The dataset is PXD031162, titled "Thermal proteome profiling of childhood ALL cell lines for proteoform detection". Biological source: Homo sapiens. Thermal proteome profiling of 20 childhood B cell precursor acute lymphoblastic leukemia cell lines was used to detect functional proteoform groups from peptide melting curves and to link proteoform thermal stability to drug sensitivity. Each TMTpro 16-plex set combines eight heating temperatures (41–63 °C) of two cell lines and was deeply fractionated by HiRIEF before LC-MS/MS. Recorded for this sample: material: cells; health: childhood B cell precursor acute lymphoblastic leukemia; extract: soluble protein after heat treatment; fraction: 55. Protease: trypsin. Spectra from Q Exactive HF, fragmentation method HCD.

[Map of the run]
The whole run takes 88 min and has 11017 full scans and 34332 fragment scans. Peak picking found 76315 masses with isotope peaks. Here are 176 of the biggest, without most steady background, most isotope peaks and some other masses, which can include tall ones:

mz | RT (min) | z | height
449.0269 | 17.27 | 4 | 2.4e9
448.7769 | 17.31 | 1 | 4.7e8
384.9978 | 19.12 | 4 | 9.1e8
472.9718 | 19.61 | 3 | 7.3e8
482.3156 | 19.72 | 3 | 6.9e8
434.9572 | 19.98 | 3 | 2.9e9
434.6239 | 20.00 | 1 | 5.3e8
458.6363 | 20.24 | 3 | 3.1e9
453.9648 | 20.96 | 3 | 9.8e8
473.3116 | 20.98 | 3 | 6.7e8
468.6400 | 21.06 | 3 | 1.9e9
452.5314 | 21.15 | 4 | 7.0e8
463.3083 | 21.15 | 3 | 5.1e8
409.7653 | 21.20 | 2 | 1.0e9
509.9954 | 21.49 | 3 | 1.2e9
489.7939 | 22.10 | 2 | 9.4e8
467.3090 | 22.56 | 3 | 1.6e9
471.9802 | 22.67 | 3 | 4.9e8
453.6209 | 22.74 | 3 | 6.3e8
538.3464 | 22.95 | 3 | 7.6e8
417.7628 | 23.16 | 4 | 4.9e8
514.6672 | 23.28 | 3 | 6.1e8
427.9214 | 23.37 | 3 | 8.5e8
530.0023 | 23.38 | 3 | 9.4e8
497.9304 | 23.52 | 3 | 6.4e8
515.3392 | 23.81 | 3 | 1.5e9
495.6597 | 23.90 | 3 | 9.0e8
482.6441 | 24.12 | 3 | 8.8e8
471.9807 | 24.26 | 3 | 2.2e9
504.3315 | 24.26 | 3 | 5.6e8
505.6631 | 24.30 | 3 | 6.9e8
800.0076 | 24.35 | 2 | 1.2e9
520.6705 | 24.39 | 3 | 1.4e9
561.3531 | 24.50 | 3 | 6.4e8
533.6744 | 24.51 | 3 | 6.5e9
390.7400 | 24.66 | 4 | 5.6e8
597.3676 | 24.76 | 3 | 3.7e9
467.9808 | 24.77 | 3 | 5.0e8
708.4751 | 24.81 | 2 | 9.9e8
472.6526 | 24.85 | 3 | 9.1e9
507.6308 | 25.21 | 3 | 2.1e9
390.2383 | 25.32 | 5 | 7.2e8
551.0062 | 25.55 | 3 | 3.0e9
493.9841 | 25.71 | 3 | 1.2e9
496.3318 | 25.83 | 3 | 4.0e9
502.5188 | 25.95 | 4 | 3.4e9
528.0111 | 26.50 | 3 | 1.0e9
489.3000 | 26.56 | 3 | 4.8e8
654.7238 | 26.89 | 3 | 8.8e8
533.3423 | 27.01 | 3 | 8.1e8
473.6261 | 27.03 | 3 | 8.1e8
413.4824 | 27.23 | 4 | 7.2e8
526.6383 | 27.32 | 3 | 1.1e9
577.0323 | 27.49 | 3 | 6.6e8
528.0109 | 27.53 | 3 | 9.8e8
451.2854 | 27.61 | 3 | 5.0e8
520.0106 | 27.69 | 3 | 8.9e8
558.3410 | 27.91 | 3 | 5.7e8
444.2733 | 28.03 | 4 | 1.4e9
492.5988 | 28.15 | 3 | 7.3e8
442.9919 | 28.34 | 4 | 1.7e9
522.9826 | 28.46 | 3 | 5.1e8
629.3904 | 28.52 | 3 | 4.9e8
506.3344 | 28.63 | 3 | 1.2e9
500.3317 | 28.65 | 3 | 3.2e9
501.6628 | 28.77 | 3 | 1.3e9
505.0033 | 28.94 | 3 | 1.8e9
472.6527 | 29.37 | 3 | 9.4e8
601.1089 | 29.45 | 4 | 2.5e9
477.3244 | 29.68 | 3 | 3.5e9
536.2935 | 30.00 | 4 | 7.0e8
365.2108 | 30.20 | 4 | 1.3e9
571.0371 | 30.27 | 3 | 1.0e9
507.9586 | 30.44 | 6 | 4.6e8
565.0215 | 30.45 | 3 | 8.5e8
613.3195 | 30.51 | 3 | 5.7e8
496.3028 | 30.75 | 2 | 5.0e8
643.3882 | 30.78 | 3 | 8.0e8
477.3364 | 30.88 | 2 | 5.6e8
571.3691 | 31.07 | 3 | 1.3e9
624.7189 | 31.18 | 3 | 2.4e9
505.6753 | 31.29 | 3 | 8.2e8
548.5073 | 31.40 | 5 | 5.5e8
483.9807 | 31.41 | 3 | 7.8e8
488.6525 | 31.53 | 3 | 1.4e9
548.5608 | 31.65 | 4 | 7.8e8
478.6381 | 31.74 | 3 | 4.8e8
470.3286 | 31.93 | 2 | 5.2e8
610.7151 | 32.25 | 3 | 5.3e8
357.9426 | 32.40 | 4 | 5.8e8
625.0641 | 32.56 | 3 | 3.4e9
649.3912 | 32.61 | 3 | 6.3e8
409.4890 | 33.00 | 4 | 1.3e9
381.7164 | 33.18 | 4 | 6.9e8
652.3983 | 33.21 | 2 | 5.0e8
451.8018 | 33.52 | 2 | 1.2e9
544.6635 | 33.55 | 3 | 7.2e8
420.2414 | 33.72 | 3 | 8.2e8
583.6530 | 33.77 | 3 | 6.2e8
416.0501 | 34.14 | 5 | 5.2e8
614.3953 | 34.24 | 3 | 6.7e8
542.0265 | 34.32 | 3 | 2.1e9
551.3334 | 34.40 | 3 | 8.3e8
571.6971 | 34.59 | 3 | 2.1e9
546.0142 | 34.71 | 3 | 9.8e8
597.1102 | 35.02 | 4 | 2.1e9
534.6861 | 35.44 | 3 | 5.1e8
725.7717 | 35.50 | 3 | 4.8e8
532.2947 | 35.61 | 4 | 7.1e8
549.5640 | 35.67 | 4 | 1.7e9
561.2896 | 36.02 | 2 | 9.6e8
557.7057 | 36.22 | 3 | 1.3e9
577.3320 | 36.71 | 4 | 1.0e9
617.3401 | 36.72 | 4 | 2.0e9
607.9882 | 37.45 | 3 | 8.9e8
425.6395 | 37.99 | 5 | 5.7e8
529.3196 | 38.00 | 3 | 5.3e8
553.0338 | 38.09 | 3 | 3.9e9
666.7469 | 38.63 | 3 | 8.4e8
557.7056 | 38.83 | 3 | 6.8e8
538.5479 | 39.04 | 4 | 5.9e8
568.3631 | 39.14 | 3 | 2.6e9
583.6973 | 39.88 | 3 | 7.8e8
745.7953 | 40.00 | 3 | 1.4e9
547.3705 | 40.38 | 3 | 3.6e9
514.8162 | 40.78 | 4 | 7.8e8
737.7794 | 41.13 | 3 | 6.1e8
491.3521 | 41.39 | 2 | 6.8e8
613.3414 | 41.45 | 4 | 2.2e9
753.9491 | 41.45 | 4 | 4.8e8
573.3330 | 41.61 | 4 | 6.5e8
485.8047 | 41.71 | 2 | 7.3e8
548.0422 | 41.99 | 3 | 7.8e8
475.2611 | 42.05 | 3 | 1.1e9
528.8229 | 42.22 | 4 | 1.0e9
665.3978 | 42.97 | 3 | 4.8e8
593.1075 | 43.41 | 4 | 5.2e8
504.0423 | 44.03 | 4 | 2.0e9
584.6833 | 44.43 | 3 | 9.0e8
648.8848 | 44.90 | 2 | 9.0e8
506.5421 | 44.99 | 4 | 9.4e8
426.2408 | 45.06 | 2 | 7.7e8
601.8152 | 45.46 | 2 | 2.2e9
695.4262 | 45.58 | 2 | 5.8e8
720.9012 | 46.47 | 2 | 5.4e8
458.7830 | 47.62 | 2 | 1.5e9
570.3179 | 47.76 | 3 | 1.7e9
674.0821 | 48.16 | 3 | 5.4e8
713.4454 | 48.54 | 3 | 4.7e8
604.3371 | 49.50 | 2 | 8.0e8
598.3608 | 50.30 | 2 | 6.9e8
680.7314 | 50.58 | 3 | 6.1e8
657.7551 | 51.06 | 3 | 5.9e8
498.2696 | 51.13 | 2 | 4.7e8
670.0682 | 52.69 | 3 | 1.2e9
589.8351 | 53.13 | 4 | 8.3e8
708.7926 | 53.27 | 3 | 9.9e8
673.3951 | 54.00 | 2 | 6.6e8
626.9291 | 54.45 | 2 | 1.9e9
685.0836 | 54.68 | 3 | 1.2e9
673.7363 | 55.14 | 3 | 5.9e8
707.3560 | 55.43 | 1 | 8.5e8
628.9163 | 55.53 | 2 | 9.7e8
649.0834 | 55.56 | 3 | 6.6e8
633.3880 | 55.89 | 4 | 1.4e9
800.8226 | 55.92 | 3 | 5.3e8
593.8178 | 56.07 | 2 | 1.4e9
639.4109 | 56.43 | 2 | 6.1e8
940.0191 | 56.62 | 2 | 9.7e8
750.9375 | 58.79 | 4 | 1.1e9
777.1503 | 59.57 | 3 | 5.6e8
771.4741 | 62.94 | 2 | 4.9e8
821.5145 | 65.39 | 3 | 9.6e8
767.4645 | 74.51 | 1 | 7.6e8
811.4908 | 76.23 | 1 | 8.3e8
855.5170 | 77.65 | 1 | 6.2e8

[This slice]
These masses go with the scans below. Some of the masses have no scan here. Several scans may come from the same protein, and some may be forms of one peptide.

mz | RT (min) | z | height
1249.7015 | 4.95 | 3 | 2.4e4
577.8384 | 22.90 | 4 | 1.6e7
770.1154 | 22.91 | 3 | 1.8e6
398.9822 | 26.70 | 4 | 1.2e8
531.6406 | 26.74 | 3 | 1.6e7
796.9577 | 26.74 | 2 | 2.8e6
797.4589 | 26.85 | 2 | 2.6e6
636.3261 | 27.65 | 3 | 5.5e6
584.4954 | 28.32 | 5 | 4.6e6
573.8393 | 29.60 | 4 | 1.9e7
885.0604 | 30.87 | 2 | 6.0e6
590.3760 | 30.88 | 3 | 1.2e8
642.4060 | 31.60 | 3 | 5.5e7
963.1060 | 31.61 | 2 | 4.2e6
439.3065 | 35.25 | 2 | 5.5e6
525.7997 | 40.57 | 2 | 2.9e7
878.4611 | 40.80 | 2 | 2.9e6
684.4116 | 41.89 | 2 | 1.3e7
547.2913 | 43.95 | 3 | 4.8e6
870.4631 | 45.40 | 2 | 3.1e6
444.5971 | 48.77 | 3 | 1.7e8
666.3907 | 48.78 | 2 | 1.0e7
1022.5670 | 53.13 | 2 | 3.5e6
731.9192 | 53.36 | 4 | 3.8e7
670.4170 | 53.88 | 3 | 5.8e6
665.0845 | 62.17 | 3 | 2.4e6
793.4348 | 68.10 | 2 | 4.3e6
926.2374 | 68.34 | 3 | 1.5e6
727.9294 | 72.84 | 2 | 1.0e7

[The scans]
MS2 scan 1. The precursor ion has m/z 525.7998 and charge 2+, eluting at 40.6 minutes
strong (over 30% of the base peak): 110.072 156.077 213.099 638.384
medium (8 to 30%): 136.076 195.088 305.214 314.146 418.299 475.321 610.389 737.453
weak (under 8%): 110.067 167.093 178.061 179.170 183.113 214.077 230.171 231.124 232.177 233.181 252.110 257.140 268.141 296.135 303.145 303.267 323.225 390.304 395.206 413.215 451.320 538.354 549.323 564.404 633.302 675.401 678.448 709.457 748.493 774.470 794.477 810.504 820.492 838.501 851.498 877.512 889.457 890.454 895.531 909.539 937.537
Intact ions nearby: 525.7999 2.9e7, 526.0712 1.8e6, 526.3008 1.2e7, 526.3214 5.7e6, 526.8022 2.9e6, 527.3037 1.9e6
ID: [TMTpro]-LGYVTGH (very strong, 99%)
Ions assigned: 110.072: H immonium, 136.076: Y immonium, 156.077: y1, 195.088: y2-18, 213.099: y2, 296.135: y3-18, 305.214: cleaved tag, 314.146: y3, 390.304: a1, 395.206: y4-18, 413.215: y4, 418.299: b1, 475.321: b2, 610.389: a3, 633.302: y6, 638.384: b3, 709.457: a4, 737.453: b4, 810.504: a5, 820.492: b5-18, 838.501: b5, 877.512: b6-18

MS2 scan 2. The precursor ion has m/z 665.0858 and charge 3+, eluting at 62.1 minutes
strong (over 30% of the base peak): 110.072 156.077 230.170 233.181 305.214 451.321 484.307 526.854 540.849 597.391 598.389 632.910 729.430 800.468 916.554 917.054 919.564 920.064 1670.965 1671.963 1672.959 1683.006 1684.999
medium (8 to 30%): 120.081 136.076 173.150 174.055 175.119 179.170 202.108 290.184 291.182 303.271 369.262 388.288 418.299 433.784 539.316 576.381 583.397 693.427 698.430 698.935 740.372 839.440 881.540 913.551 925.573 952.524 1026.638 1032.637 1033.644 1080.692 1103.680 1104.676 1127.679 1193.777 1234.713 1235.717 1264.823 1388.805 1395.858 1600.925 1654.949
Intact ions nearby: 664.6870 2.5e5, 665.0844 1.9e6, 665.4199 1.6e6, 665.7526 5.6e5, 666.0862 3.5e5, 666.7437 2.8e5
ID: [TMTpro]-K[TMTpro]ETLLAMFK[TMTpro] (very strong, 99%)
Ions assigned: 120.081: F immonium, 291.182: y2-17^2, 305.214: cleaved tag, 369.262: b1^2, 433.784: b2^2, 451.321: y1, 484.307: b3^2, 540.849: b4^2, 597.391: b5^2, 598.389: y2, 632.910: b6^2, 698.430: b7^2, 698.935: b7^2+i, 729.430: y3, 800.468: y4, 913.551: y5, 1026.638: y6, 1080.692: b4, 1127.679: y7, 1193.777: b5, 1264.823: b6, 1395.858: b7

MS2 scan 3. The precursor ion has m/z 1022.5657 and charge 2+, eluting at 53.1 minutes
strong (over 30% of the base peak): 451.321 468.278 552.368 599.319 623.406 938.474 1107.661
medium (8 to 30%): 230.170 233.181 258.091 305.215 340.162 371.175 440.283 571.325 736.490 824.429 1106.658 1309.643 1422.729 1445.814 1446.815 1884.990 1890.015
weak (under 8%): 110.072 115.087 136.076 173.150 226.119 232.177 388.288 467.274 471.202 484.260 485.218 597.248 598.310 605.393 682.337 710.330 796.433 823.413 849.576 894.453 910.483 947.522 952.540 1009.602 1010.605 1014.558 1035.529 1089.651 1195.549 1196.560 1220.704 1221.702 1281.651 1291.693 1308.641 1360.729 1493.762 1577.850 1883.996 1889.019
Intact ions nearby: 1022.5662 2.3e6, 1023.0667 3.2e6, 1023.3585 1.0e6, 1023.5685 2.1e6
ID: [TMTpro]-YMPQNPC[Carbamidomethyl]IIATK[TMTpro] (very strong, 99%)
Ions assigned: 136.076: Y immonium, 226.119: internal PQ, 258.091: internal PC[Carbamidomethyl], 305.215: cleaved tag, 340.162: internal PQN, 371.175: internal PC[Carbamidomethyl]I, 440.283: a1, 451.321: y1, 468.278: b1, 471.202: internal MPQN, 484.260: internal PC[Carbamidomethyl]II, 485.218: internal NPC[Carbamidomethyl]I, 552.368: y2, 571.325: a2, 597.248: internal PQNPC[Carbamidomethyl], 599.319: b2, 605.393: y3-18, 623.406: y3, 710.330: internal PQNPC[Carbamidomethyl]I, 736.490: y4, 796.433: a4, 824.429: b4, 849.576: y5, 910.483: a5, 938.474: b5, 1009.602: y6, 1010.605: y6+i, 1035.529: b6, 1106.658: y7, 1195.549: b7, 1196.560: b7+i, 1220.704: y8, 1221.702: y8+i, 1308.641: b8, 1445.814: y10

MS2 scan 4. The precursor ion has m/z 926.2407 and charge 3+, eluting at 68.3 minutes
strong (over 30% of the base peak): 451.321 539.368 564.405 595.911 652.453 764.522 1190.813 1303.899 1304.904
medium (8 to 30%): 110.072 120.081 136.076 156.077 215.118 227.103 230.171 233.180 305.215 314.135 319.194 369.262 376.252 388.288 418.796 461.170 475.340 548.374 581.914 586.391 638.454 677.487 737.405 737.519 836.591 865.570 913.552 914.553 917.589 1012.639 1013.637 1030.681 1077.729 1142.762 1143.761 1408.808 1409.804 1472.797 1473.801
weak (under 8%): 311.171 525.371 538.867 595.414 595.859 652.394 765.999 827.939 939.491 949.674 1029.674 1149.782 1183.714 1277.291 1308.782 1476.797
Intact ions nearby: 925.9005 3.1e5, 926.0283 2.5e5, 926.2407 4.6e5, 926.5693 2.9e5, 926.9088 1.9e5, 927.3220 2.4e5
ID: [TMTpro]-K[TMTpro]VLQIIPESM[Oxidation]FTSLLK[TMTpro] as its M+1 isotope (very strong, 99%)
Ions assigned: 120.081: F immonium, 227.103: internal PE, 305.215: cleaved tag, 314.135: internal PES, 369.262: b1^2, 418.796: b2^2, 451.321: y1, 461.170: internal PESM[Oxidation], 475.340: b3^2, 539.368: b4^2, 564.405: y2, 595.911: b5^2, 652.453: b6^2, 677.487: y3, 737.519: b1, 764.522: y4, 836.591: b2, 865.570: y5, 949.674: b3, 1012.639: y6, 1013.637: y6+i, 1077.729: b4, 1190.813: b5, 1303.899: b6, 1304.904: b6+i, 1408.808: y10-64, 1409.804: y10-64+i, 1472.797: y10, 1473.801: y10+i

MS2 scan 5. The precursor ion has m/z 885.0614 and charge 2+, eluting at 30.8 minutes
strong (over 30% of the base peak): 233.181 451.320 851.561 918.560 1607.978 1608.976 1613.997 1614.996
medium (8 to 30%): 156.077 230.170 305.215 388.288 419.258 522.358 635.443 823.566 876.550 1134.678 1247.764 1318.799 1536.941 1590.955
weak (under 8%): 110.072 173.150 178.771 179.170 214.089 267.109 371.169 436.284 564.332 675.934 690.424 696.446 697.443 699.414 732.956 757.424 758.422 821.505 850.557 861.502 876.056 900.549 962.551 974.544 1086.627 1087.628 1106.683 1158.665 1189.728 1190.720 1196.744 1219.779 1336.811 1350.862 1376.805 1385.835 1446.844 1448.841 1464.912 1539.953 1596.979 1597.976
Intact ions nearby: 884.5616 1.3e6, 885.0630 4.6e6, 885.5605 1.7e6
ID: [TMTpro]-NK[TMTpro]PGEIAK[TMTpro] (very strong, 99%)
Ions assigned: 305.215: cleaved tag, 419.258: b1, 451.320: y1, 522.358: y2, 635.443: y3, 675.934: y7^2, 821.505: y5, 823.566: a2, 851.561: b2, 876.056: p-18^2, 876.550: p-17^2, 900.549: y6-18, 918.560: y6, 1106.683: a5, 1134.678: b5, 1247.764: b6, 1318.799: b7, 1350.862: y7

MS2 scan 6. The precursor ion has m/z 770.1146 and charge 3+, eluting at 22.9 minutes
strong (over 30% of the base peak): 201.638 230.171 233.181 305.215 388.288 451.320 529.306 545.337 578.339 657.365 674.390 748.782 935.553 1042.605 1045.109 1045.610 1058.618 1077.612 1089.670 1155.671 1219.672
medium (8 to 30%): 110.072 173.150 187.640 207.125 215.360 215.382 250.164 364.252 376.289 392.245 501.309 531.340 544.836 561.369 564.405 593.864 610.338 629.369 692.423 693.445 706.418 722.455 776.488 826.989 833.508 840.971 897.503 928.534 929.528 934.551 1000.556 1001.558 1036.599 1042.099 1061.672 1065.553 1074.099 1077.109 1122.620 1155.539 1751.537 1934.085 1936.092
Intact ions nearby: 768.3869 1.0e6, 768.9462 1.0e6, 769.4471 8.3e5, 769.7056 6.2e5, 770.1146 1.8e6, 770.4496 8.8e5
ID: [TMTpro]-SHQK[TMTpro]PPQGM[Oxidation]EIK[TMTpro] (very strong, 99%)
Ions assigned: 110.072: H immonium, 305.215: cleaved tag, 364.252: a1, 392.245: b1, 451.320: y1, 501.309: a2, 529.306: b2, 545.337: b4^2, 564.405: y2, 578.339: y8-64^2, 593.864: b5^2, 610.338: y8^2, 629.369: a3, 657.365: b3, 693.445: y3, 706.418: b7^2, 748.782: p-64^3, 776.488: y4-64, 833.508: y5-64, 897.503: y5, 1058.618: y7-64, 1061.672: a4, 1089.670: b4, 1122.620: y7, 1155.671: y8-64, 1219.672: y8

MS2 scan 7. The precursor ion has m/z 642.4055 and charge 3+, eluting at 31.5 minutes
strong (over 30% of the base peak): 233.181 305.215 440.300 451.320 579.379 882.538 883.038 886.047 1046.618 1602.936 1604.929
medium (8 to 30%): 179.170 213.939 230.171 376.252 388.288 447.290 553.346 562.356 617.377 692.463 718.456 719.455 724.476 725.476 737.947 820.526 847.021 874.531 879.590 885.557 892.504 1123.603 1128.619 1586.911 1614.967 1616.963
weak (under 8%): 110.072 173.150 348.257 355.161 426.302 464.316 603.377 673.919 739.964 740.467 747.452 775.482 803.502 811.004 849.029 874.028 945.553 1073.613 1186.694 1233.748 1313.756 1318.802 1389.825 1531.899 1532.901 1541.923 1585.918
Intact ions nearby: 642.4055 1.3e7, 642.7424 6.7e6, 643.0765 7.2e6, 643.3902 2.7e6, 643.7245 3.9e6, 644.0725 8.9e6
ID: [TMTpro]-AAK[TMTpro]PEQIQK[TMTpro] (very strong, 99%)
Ions assigned: 305.215: cleaved tag, 348.257: a1, 355.161: internal PEQ, 376.252: b1, 440.300: b3^2, 447.290: b2, 451.320: y1, 553.346: b5^2, 562.356: y2-17, 579.379: y2, 617.377: b6^2, 673.919: b7^2, 692.463: y3, 737.947: b8^2, 739.964: y7^2, 740.467: y7^2+i, 775.482: y8^2, 803.502: y4-17, 820.526: y4, 879.590: b3, 1046.618: y6, 1233.748: b6

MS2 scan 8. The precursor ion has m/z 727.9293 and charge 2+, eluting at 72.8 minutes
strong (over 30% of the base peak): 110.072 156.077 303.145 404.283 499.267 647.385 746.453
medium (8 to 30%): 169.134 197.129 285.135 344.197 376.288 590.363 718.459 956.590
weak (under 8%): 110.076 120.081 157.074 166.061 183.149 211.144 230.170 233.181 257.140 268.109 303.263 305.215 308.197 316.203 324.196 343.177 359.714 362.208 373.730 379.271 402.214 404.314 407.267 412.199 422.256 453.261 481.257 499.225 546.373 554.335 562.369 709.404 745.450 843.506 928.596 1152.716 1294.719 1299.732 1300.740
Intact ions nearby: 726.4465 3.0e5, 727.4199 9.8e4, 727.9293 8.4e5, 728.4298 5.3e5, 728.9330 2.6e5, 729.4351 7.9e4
ID: [TMTpro]-VWGVPIPVFH (very strong, 99%)
Ions assigned: 110.072: H immonium, 120.081: F immonium, 156.077: y1, 169.134: internal VP-28, 183.149: internal PI-28, 197.129: internal VP, 211.144: internal PI, 285.135: y2-18, 303.145: y2, 305.215: cleaved tag, 308.197: internal PIP, 343.177: internal WGV, 344.197: internal PVF, 376.288: a1, 402.214: y3, 404.283: b1, 407.267: internal VPIP, 481.257: y4-18, 499.267: y4, 554.335: internal PIPVF, 562.369: a2, 590.363: b2, 647.385: b3, 709.404: y6, 718.459: a4, 746.453: b4, 843.506: b5, 928.596: a6, 956.590: b6, 1152.716: b8

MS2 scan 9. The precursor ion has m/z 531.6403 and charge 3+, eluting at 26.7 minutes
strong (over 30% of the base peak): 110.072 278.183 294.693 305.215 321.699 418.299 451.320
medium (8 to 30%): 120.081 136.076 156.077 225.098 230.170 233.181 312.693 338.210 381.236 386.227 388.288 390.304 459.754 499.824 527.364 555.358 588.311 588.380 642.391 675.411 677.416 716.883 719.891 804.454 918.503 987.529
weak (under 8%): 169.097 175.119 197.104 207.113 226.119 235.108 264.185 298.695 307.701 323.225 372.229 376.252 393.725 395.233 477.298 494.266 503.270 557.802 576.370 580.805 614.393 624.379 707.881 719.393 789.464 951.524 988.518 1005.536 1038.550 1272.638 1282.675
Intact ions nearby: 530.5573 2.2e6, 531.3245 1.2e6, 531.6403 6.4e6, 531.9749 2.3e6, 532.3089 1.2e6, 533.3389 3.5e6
ID: [TMTpro]-LHSFESHK[TMTpro] (very strong, 99%)
Ions assigned: 110.072: H immonium, 120.081: F immonium, 197.104: internal HS-28, 207.113: internal SF-28, 225.098: internal HS, 235.108: internal SF, 278.183: b2^2, 294.693: y2^2, 305.215: cleaved tag, 312.693: b3-18^2, 321.699: b3^2, 338.210: y3^2, 386.227: b4-18^2, 390.304: a1, 393.725: y4-18^2, 395.233: b4^2, 418.299: b1, 451.320: y1, 459.754: b5^2, 494.266: b6-18^2, 503.270: b6^2, 527.364: a2, 555.358: b2, 588.311: y7^2, 588.380: y2, 614.393: a3, 624.379: b3-18, 642.391: b3, 675.411: y3, 789.464: b4, 804.454: y4, 918.503: b5, 951.524: y5, 987.529: b6-18, 1005.536: b6, 1038.550: y6

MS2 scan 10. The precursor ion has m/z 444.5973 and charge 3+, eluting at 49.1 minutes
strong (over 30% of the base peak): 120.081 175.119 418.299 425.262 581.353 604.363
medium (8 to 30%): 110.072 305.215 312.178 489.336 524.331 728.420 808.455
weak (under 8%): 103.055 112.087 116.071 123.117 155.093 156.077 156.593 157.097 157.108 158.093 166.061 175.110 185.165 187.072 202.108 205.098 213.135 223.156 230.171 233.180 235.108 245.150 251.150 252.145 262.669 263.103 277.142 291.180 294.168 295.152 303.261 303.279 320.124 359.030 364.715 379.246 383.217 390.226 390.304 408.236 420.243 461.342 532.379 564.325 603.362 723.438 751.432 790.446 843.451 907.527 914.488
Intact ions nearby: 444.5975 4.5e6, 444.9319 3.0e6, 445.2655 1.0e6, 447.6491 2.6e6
ID: [TMTpro]-LADFGVLHR (very strong, 99%)
Ions assigned: 110.072: H immonium, 112.087: R-17 immonium, 120.081: F immonium, 156.593: y2^2, 157.097: internal GV, 157.108: y1-18, 158.093: y1-17, 175.119: y1, 187.072: internal AD, 205.098: internal FG, 213.135: y3^2, 223.156: internal LH-28, 235.108: internal DF-28, 251.150: internal LH, 262.669: y4^2, 263.103: internal DF, 291.180: y5^2, 294.168: y2-18, 295.152: y2-17, 305.215: cleaved tag, 312.178: y2, 320.124: internal DFG, 364.715: y6^2, 390.304: a1, 408.236: y3-17, 418.299: b1, 425.262: y3, 461.342: a2, 489.336: b2, 524.331: y4, 564.325: y5-17, 581.353: y5, 604.363: b3, 723.438: a4, 728.420: y6, 751.432: b4, 790.446: b5-18, 808.455: b5, 843.451: y7, 907.527: b6, 914.488: y8

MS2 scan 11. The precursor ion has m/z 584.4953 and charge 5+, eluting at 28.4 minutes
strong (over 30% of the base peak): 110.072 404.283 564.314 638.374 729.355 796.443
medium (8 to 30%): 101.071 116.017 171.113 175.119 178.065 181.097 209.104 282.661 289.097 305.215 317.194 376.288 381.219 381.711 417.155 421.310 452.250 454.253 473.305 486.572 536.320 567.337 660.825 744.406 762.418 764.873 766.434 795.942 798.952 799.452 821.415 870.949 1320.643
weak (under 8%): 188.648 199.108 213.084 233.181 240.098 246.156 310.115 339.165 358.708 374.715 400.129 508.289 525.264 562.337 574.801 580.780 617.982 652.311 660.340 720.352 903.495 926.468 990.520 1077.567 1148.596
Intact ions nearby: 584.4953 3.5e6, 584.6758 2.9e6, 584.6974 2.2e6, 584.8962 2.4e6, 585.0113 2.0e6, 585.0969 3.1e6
ID: [TMTpro]-VC[Carbamidomethyl]PTC[Carbamidomethyl]QQVLAHGDASSHQALHAAR (very strong, 99%)
Ions assigned: 101.071: Q immonium, 110.072: H immonium, 171.113: internal PT-28, 175.119: y1, 181.097: internal PT-18, 199.108: internal PT, 209.104: internal AH, 246.156: y2, 289.097: internal C[Carbamidomethyl]Q, 305.215: cleaved tag, 310.115: internal HGD, 317.194: y3, 376.288: a1, 404.283: b1, 417.155: internal C[Carbamidomethyl]QQ, 452.250: y8^2, 454.253: y4, 486.572: y14^3, 536.320: a2, 564.314: b2, 567.337: y5, 574.801: y11^2, 638.374: y6, 652.311: y13-17^2, 660.825: y13^2, 720.352: y14-18^2, 729.355: y14^2, 744.406: b4-18, 762.418: b4, 764.873: y15^2, 766.434: y7, 821.415: y16^2, 870.949: y17^2, 903.495: y8, 926.468: y18-17^2, 990.520: y9, 1148.596: y11, 1320.643: y13

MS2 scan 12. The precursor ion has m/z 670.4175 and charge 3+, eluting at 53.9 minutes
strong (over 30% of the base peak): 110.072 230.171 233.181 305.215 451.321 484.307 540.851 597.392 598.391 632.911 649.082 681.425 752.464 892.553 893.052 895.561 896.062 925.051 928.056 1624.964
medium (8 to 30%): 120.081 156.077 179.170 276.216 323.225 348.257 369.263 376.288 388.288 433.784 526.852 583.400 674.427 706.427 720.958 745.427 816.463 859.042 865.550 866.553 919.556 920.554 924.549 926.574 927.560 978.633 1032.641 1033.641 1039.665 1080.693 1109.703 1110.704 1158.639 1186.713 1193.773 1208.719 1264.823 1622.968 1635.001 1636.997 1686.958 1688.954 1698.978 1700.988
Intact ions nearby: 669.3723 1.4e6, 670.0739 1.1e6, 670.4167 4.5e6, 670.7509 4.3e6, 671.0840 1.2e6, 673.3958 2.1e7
Relative to scan 2, the neutral mass is about 16.00 Da heavier. Recurring here: that scan's b4, b4^2, b5, b5^2, b6, b6^2, y1 and y2. Shifted by that mass, divided by the ion's charge: that scan's b7^2 to 706.427, y3 to 745.427, y4 to 816.463.
ID: [TMTpro]-K[TMTpro]ETLLAM[Oxidation]FK[TMTpro] (very strong, 99%)
Ions assigned: 120.081: F immonium, 305.215: cleaved tag, 369.263: b1^2, 433.784: b2^2, 451.321: y1, 484.307: b3^2, 540.851: b4^2, 597.392: b5^2, 598.391: y2, 632.911: b6^2, 649.082: p-64^3, 681.425: y3-64, 706.427: b7^2, 745.427: y3, 752.464: y4-64, 816.463: y4, 865.550: y5-64, 866.553: b2, 978.633: y6-64, 1080.693: b4, 1193.773: b5, 1208.719: y8-64, 1264.823: b6

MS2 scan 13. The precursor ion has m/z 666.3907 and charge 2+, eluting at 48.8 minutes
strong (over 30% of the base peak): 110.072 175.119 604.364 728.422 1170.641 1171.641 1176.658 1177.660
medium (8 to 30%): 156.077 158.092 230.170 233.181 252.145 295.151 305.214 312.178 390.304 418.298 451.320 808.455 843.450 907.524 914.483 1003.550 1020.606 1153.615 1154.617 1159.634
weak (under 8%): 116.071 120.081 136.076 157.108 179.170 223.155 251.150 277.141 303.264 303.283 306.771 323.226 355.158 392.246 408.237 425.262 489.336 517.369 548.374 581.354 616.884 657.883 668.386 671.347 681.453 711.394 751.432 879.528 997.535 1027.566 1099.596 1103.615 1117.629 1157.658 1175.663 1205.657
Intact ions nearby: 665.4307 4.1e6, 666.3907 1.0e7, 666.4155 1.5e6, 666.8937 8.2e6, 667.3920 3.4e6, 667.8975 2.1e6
The same neutral mass as scan 10, at another charge and at about the same time. Shared peaks include scan 10's b6, y1, y2, y3, y5, y6, y7 and y8.
ID: [TMTpro]-LADFGVLHR (very strong, 99%)
Ions assigned: 110.072: H immonium, 120.081: F immonium, 157.108: y1-18, 158.092: y1-17, 175.119: y1, 223.155: internal LH-28, 251.150: internal LH, 295.151: y2-17, 305.214: cleaved tag, 312.178: y2, 390.304: a1, 408.237: y3-17, 418.298: b1, 425.262: y3, 489.336: b2, 581.354: y5, 604.364: b3, 657.883: p-17^2, 711.394: y6-17, 728.422: y6, 751.432: b4, 808.455: b5, 843.450: y7, 879.528: a6, 907.524: b6, 914.483: y8, 1020.606: b7, 1157.658: b8

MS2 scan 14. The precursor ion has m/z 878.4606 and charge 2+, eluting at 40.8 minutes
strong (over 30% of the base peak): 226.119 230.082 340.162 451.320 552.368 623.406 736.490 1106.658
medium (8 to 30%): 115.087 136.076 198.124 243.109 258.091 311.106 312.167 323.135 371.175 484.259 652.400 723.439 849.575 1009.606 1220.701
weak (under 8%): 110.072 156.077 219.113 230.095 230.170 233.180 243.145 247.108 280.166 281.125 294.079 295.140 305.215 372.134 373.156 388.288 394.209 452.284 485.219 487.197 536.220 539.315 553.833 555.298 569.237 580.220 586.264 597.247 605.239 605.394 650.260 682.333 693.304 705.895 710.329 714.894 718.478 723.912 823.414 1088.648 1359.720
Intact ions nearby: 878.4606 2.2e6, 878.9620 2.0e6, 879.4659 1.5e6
Compared with scan 3, the neutral mass is about 288.21 Da lighter. Recurring here: that scan's y1, y2, y3, y4, y5, y6, y7 and y8. Moved by the same mass: that scan's b2 to 311.106, b4 to 536.220, b5 to 650.260.
ID: YM[Oxidation]PQNPC[Carbamidomethyl]IIATK[TMTpro] (very strong, 99%)
Ions assigned: 136.076: Y immonium, 198.124: internal PQ-28, 226.119: internal PQ, 230.095: internal PC[Carbamidomethyl]-28, 243.109: internal QN, 247.108: b2-64, 258.091: internal PC[Carbamidomethyl], 305.215: cleaved tag, 311.106: b2, 340.162: internal PQN, 371.175: internal PC[Carbamidomethyl]I, 372.134: internal NPC[Carbamidomethyl], 373.156: internal M[Oxidation]PQ, 451.320: y1, 484.259: internal PC[Carbamidomethyl]II, 485.219: internal NPC[Carbamidomethyl]I, 487.197: internal M[Oxidation]PQN, 536.220: b4, 552.368: y2, 553.833: y7^2, 555.298: internal PC[Carbamidomethyl]IIA, 586.264: b5-64, 597.247: internal PQNPC[Carbamidomethyl], 605.394: y3-18, 623.406: y3, 650.260: b5, 710.329: internal PQNPC[Carbamidomethyl]I, 714.894: y10-17^2, 718.478: y4-18, 736.490: y4, 849.575: y5, 1009.606: y6, 1088.648: y7-18, 1106.658: y7, 1220.701: y8

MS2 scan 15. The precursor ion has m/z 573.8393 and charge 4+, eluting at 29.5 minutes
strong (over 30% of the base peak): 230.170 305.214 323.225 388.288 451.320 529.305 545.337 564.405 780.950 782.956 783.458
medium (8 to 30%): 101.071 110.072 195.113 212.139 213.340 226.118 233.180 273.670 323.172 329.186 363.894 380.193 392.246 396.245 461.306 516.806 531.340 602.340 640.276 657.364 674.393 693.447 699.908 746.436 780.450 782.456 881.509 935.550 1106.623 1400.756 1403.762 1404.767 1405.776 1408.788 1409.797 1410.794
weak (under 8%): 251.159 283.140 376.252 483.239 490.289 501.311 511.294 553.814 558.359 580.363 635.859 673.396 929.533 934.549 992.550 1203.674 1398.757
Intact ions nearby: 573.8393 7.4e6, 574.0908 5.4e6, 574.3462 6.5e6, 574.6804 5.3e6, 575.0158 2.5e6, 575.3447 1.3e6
Relative to scan 6, the neutral mass is about 15.99 Da lighter. Shared peaks include scan 6's b1, b2, b3, b4^2, y1, y2 and y3. Moved by the same mass, divided by the ion's charge: scan 6's y5 to 881.509, y7 to 1106.623, y8 to 1203.674, y8^2 to 602.340.
ID: [TMTpro]-SHQK[TMTpro]PPQGMEIK[TMTpro] (very strong, 99%)
Ions assigned: 101.071: Q immonium, 110.072: H immonium, 283.140: internal PQG, 305.214: cleaved tag, 323.172: internal PPQ, 329.186: b3^2, 363.894: b4^3, 380.193: internal PPQG, 392.246: b1, 396.245: b5^3, 451.320: y1, 490.289: b8^3, 501.311: a2, 511.294: b2-18, 529.305: b2, 545.337: b4^2, 553.814: y7^2, 564.405: y2, 602.340: y8^2, 640.276: internal PPQGME, 657.364: b3, 693.447: y3, 881.509: y5, 992.550: y6-17, 1106.623: y7, 1203.674: y8

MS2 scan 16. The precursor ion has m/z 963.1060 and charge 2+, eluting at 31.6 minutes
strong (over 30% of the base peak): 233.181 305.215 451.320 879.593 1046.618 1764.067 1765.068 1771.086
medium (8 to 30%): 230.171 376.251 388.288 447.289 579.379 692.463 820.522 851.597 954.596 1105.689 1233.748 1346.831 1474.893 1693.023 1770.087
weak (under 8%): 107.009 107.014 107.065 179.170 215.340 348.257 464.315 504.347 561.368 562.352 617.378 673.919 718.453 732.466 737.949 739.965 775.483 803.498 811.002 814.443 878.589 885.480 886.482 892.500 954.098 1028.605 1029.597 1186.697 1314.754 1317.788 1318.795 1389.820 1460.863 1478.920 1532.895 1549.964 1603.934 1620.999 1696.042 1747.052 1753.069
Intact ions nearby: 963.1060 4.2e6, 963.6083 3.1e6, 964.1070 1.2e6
The same neutral mass as scan 7, in a different charge state and at about the same time. Shared peaks include that scan's b8^2, y1, y2, y3, y4, y6, y7^2 and y8^2.
ID: [TMTpro]-AAK[TMTpro]PEQIQK[TMTpro] (very strong, 99%)
Ions assigned: 305.215: cleaved tag, 348.257: a1, 376.251: b1, 447.289: b2, 451.320: y1, 504.347: internal AK[TMTpro], 561.368: y2-18, 562.352: y2-17, 579.379: y2, 617.378: b6^2, 673.919: b7^2, 692.463: y3, 737.949: b8^2, 739.965: y7^2, 775.483: y8^2, 803.498: y4-17, 820.522: y4, 851.597: a3, 879.593: b3, 954.098: p-18^2, 954.596: p-17^2, 1028.605: y6-18, 1029.597: y6-17, 1046.618: y6, 1105.689: b5, 1233.748: b6, 1346.831: b7, 1474.893: b8, 1478.920: y7, 1549.964: y8

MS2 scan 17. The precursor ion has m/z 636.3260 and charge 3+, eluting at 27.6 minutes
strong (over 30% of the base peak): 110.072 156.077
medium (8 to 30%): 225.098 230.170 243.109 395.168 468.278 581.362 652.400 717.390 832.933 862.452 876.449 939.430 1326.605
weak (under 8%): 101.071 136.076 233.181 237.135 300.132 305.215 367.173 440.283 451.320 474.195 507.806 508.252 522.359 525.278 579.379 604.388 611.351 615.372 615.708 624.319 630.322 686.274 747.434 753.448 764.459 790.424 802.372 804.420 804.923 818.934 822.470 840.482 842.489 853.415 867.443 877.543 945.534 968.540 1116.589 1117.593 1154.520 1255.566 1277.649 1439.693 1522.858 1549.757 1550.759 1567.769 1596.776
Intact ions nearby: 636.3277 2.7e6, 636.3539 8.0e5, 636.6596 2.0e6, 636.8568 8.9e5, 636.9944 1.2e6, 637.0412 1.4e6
ID: [TMTpro]-YLATSQPRPDSSGSH (very strong, 99%)
Ions assigned: 101.071: Q immonium, 110.072: H immonium, 136.076: Y immonium, 156.077: y1, 225.098: y2-18, 243.109: y2, 300.132: y3, 305.215: cleaved tag, 440.283: a1, 468.278: b1, 474.195: y5, 581.362: b2, 611.351: b8^2, 630.322: p-18^3, 652.400: b3, 686.274: y7, 717.390: b10^2, 753.448: b4, 804.420: b12^2, 804.923: b12^2+i, 822.470: b5-18, 832.933: b13^2, 840.482: b5, 867.443: b14-18^2, 876.449: b14^2, 939.430: y9, 968.540: b6, 1154.520: y11, 1255.566: y12, 1326.605: y13, 1439.693: y14

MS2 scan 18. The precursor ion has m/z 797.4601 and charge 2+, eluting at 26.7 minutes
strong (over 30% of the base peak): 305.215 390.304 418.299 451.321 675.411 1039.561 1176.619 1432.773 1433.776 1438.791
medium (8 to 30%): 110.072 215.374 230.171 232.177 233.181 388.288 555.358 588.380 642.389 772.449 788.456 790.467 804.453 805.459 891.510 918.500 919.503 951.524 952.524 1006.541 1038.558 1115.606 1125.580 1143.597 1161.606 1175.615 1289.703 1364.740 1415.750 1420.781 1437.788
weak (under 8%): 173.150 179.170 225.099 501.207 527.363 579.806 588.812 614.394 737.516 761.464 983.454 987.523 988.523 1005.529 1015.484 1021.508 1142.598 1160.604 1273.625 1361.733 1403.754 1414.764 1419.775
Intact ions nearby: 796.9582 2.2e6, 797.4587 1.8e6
ID: [TMTpro]-LHSFESHK[TMTpro] as its M+1 isotope (very strong, 99%)
Ions assigned: 110.072: H immonium, 305.215: cleaved tag, 390.304: a1, 418.299: b1, 451.321: y1, 501.207: internal HSFE, 527.363: a2, 555.358: b2, 588.380: y2, 614.394: a3, 642.389: b3, 675.411: y3, 804.453: y4, 805.459: y4+i, 918.500: b5, 919.503: b5+i, 951.524: y5, 952.524: y5+i, 987.523: b6-18, 988.523: b6-18+i, 1005.529: b6, 1006.541: b6+i, 1038.558: y6, 1039.561: y6+i, 1142.598: b7, 1143.597: b7+i, 1175.615: y7, 1176.619: y7+i

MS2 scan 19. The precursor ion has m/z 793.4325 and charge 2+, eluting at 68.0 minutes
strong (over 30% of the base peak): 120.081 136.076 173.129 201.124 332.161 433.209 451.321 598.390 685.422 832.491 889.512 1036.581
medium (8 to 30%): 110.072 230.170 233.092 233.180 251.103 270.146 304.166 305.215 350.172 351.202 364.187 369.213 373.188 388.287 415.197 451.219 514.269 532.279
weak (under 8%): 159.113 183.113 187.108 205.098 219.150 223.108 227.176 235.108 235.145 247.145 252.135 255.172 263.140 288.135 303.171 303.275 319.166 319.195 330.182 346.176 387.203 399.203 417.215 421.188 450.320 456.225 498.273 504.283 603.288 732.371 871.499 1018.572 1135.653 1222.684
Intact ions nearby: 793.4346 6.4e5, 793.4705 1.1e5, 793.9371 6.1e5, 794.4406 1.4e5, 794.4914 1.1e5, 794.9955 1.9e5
ID: TVYSVFGFSFK[TMTpro] (very strong, 99%)
Ions assigned: 120.081: F immonium, 136.076: Y immonium, 159.113: internal SV-28, 173.129: a2, 183.113: b2-18, 187.108: internal SV, 201.124: b2, 205.098: internal FG, 219.150: internal VF-28, 223.108: internal YS-28, 233.092: internal YS-18, 235.108: internal FS, 235.145: internal VY-28, 247.145: internal VF, 251.103: internal YS, 263.140: internal VY, 304.166: internal VFG, 305.215: cleaved tag, 332.161: internal VYS-18, 346.176: b3-18, 350.172: internal VYS, 364.187: b3, 433.209: b4-18, 451.219: b4, 451.321: y1, 532.279: b5-18, 598.390: y2, 685.422: y3, 832.491: y4, 871.499: y5-18, 889.512: y5, 1018.572: y6-18, 1036.581: y6, 1135.653: y7, 1222.684: y8

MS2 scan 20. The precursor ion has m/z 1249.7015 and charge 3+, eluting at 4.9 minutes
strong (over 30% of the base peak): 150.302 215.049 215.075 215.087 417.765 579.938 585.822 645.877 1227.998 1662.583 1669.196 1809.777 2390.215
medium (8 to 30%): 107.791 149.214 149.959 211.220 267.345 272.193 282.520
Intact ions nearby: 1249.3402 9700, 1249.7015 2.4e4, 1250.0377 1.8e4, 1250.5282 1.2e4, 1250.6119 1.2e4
ID: unidentified

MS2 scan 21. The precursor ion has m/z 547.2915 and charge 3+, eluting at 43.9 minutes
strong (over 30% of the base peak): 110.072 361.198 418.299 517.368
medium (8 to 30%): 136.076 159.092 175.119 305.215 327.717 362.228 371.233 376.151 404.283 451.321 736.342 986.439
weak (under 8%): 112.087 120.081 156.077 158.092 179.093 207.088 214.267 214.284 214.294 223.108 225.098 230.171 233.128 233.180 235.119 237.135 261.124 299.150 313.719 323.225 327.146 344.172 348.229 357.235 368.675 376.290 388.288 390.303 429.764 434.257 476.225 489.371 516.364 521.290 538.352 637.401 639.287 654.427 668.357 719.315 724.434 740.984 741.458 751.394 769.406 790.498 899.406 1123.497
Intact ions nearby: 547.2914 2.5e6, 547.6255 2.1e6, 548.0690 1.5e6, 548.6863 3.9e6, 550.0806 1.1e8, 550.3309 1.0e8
ID: [TMTpro]-LVHSYPYDWR (very strong, 99%)
Ions assigned: 110.072: H immonium, 112.087: R-17 immonium, 136.076: Y immonium, 158.092: y1-17, 159.092: W immonium, 175.119: y1, 207.088: internal HS-18, 225.098: internal HS, 233.128: internal YP-28, 237.135: internal VH, 261.124: internal YP, 305.215: cleaved tag, 327.717: b3^2, 344.172: y2-17, 361.198: y2, 362.228: b4-18^2, 368.675: y5^2, 371.233: b4^2, 376.151: internal PYD, 390.303: a1, 418.299: b1, 476.225: y3, 489.371: a2, 517.368: b2, 639.287: y4, 654.427: b3, 719.315: y5-17, 736.342: y5, 741.458: b4, 899.406: y6, 986.439: y7, 1123.497: y8

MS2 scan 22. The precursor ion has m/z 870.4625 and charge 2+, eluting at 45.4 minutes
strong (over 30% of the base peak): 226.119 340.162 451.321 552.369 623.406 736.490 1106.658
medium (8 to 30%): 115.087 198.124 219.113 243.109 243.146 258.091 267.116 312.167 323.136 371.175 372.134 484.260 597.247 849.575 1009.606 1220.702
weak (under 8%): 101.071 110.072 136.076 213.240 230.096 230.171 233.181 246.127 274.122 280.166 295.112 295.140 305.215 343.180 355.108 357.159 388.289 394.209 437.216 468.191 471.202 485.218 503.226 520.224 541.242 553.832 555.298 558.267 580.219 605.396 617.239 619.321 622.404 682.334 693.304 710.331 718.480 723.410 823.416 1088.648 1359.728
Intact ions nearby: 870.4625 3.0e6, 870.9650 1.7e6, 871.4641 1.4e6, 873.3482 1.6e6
Against scan 3, the neutral mass is about 304.21 Da lighter. Recurring here: that scan's y1, y2, y3, y4, y5, y6, y7 and y8. Moved by the same mass: scan 3's b2 to 295.112, b4 to 520.224.
ID: YMPQNPC[Carbamidomethyl]IIATK[TMTpro] (very strong, 99%)
Ions assigned: 101.071: Q immonium, 136.076: Y immonium, 198.124: internal PQ-28, 226.119: internal PQ, 230.096: internal PC[Carbamidomethyl]-28, 243.109: internal QN, 246.127: internal C[Carbamidomethyl]I-28, 258.091: internal PC[Carbamidomethyl], 267.116: a2, 274.122: internal C[Carbamidomethyl]I, 295.112: b2, 305.215: cleaved tag, 340.162: internal PQN, 357.159: internal MPQ, 371.175: internal PC[Carbamidomethyl]I, 372.134: internal NPC[Carbamidomethyl], 437.216: internal PQNP, 451.321: y1, 471.202: internal MPQN, 484.260: internal PC[Carbamidomethyl]II, 485.218: internal NPC[Carbamidomethyl]I, 520.224: b4, 552.369: y2, 553.832: y7^2, 555.298: internal PC[Carbamidomethyl]IIA, 597.247: internal PQNPC[Carbamidomethyl], 605.396: y3-18, 617.239: b5-17, 623.406: y3, 710.331: internal PQNPC[Carbamidomethyl]I, 718.480: y4-18, 723.410: y10^2, 736.490: y4, 849.575: y5, 1009.606: y6, 1088.648: y7-18, 1106.658: y7, 1220.702: y8

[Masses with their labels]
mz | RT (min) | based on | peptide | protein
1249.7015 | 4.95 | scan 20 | unassigned | -
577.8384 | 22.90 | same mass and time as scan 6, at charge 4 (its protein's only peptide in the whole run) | [TMTpro]-SHQK[TMTpro]PPQGM[Oxidation]EIK[TMTpro] | PGM3 (rests on one peptide)
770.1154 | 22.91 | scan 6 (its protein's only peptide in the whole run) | [TMTpro]-SHQK[TMTpro]PPQGM[Oxidation]EIK[TMTpro] | PGM3 (rests on one peptide)
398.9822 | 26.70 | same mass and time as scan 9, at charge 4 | [TMTpro]-LHSFESHK[TMTpro] | RBBP4
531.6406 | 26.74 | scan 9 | [TMTpro]-LHSFESHK[TMTpro] | RBBP4
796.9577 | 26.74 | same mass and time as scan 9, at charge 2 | [TMTpro]-LHSFESHK[TMTpro] | RBBP4
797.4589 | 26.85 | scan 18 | [TMTpro]-LHSFESHK[TMTpro] as its M+1 isotope | RBBP4
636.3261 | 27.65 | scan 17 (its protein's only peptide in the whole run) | [TMTpro]-YLATSQPRPDSSGSH | TTYH3 (rests on one peptide)
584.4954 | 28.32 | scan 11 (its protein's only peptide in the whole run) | [TMTpro]-VC[Carbamidomethyl]PTC[Carbamidomethyl]QQVLAHGDASSHQALHAAR | ZNF598 (rests on one peptide)
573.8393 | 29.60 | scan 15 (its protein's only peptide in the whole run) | [TMTpro]-SHQK[TMTpro]PPQGMEIK[TMTpro] | PGM3 (rests on one peptide)
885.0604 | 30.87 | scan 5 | [TMTpro]-NK[TMTpro]PGEIAK[TMTpro] | VRK1
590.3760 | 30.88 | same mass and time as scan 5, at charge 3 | [TMTpro]-NK[TMTpro]PGEIAK[TMTpro] | VRK1
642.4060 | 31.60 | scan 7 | [TMTpro]-AAK[TMTpro]PEQIQK[TMTpro] | VRK1
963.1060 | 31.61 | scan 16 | [TMTpro]-AAK[TMTpro]PEQIQK[TMTpro] | VRK1
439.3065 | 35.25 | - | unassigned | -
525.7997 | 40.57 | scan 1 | [TMTpro]-LGYVTGH | CREBBP
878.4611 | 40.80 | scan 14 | YM[Oxidation]PQNPC[Carbamidomethyl]IIATK[TMTpro] | RBBP4
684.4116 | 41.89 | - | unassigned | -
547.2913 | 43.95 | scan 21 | [TMTpro]-LVHSYPYDWR | IARS2
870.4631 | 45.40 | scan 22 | YMPQNPC[Carbamidomethyl]IIATK[TMTpro] | RBBP4
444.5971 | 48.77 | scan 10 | [TMTpro]-LADFGVLHR | TARS1
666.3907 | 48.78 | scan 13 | [TMTpro]-LADFGVLHR | TARS1
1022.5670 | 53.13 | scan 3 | [TMTpro]-YMPQNPC[Carbamidomethyl]IIATK[TMTpro] | RBBP4
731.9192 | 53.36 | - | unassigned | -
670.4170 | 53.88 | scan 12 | [TMTpro]-K[TMTpro]ETLLAM[Oxidation]FK[TMTpro] | TARS1
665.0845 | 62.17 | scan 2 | [TMTpro]-K[TMTpro]ETLLAMFK[TMTpro] | TARS1
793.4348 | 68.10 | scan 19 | TVYSVFGFSFK[TMTpro] | TARS1
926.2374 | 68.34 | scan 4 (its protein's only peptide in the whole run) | [TMTpro]-K[TMTpro]VLQIIPESM[Oxidation]FTSLLK[TMTpro] as its M+1 isotope | WASHC5 (rests on one peptide)
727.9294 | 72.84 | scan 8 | [TMTpro]-VWGVPIPVFH | IARS2

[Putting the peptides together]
- Scans 2, 10, 12, 13 and 19: 3 peptides of Threonine--tRNA ligase 1, cytoplasmic (TARS1, P26639). These scans cover residues 223-231, 434-442 and 485-495 of its 723 residues.
- Scans 3, 9, 14, 18 and 22: 2 peptides of Histone-binding protein RBBP4 (RBBP4, Q09028). These scans cover residues 132-143 and 310-317 of its 425 residues.
- Scans 5, 7 and 16: 2 peptides of Serine/threonine-protein kinase VRK1 (VRK1, Q99986). These scans cover residues 90-98 and 294-301 of its 396 residues.
- Scans 8 and 21: 2 peptides of Isoleucine--tRNA ligase, mitochondrial (IARS2, Q9NSE4). These scans cover residues 459-468 and 527-536 of its 1012 residues.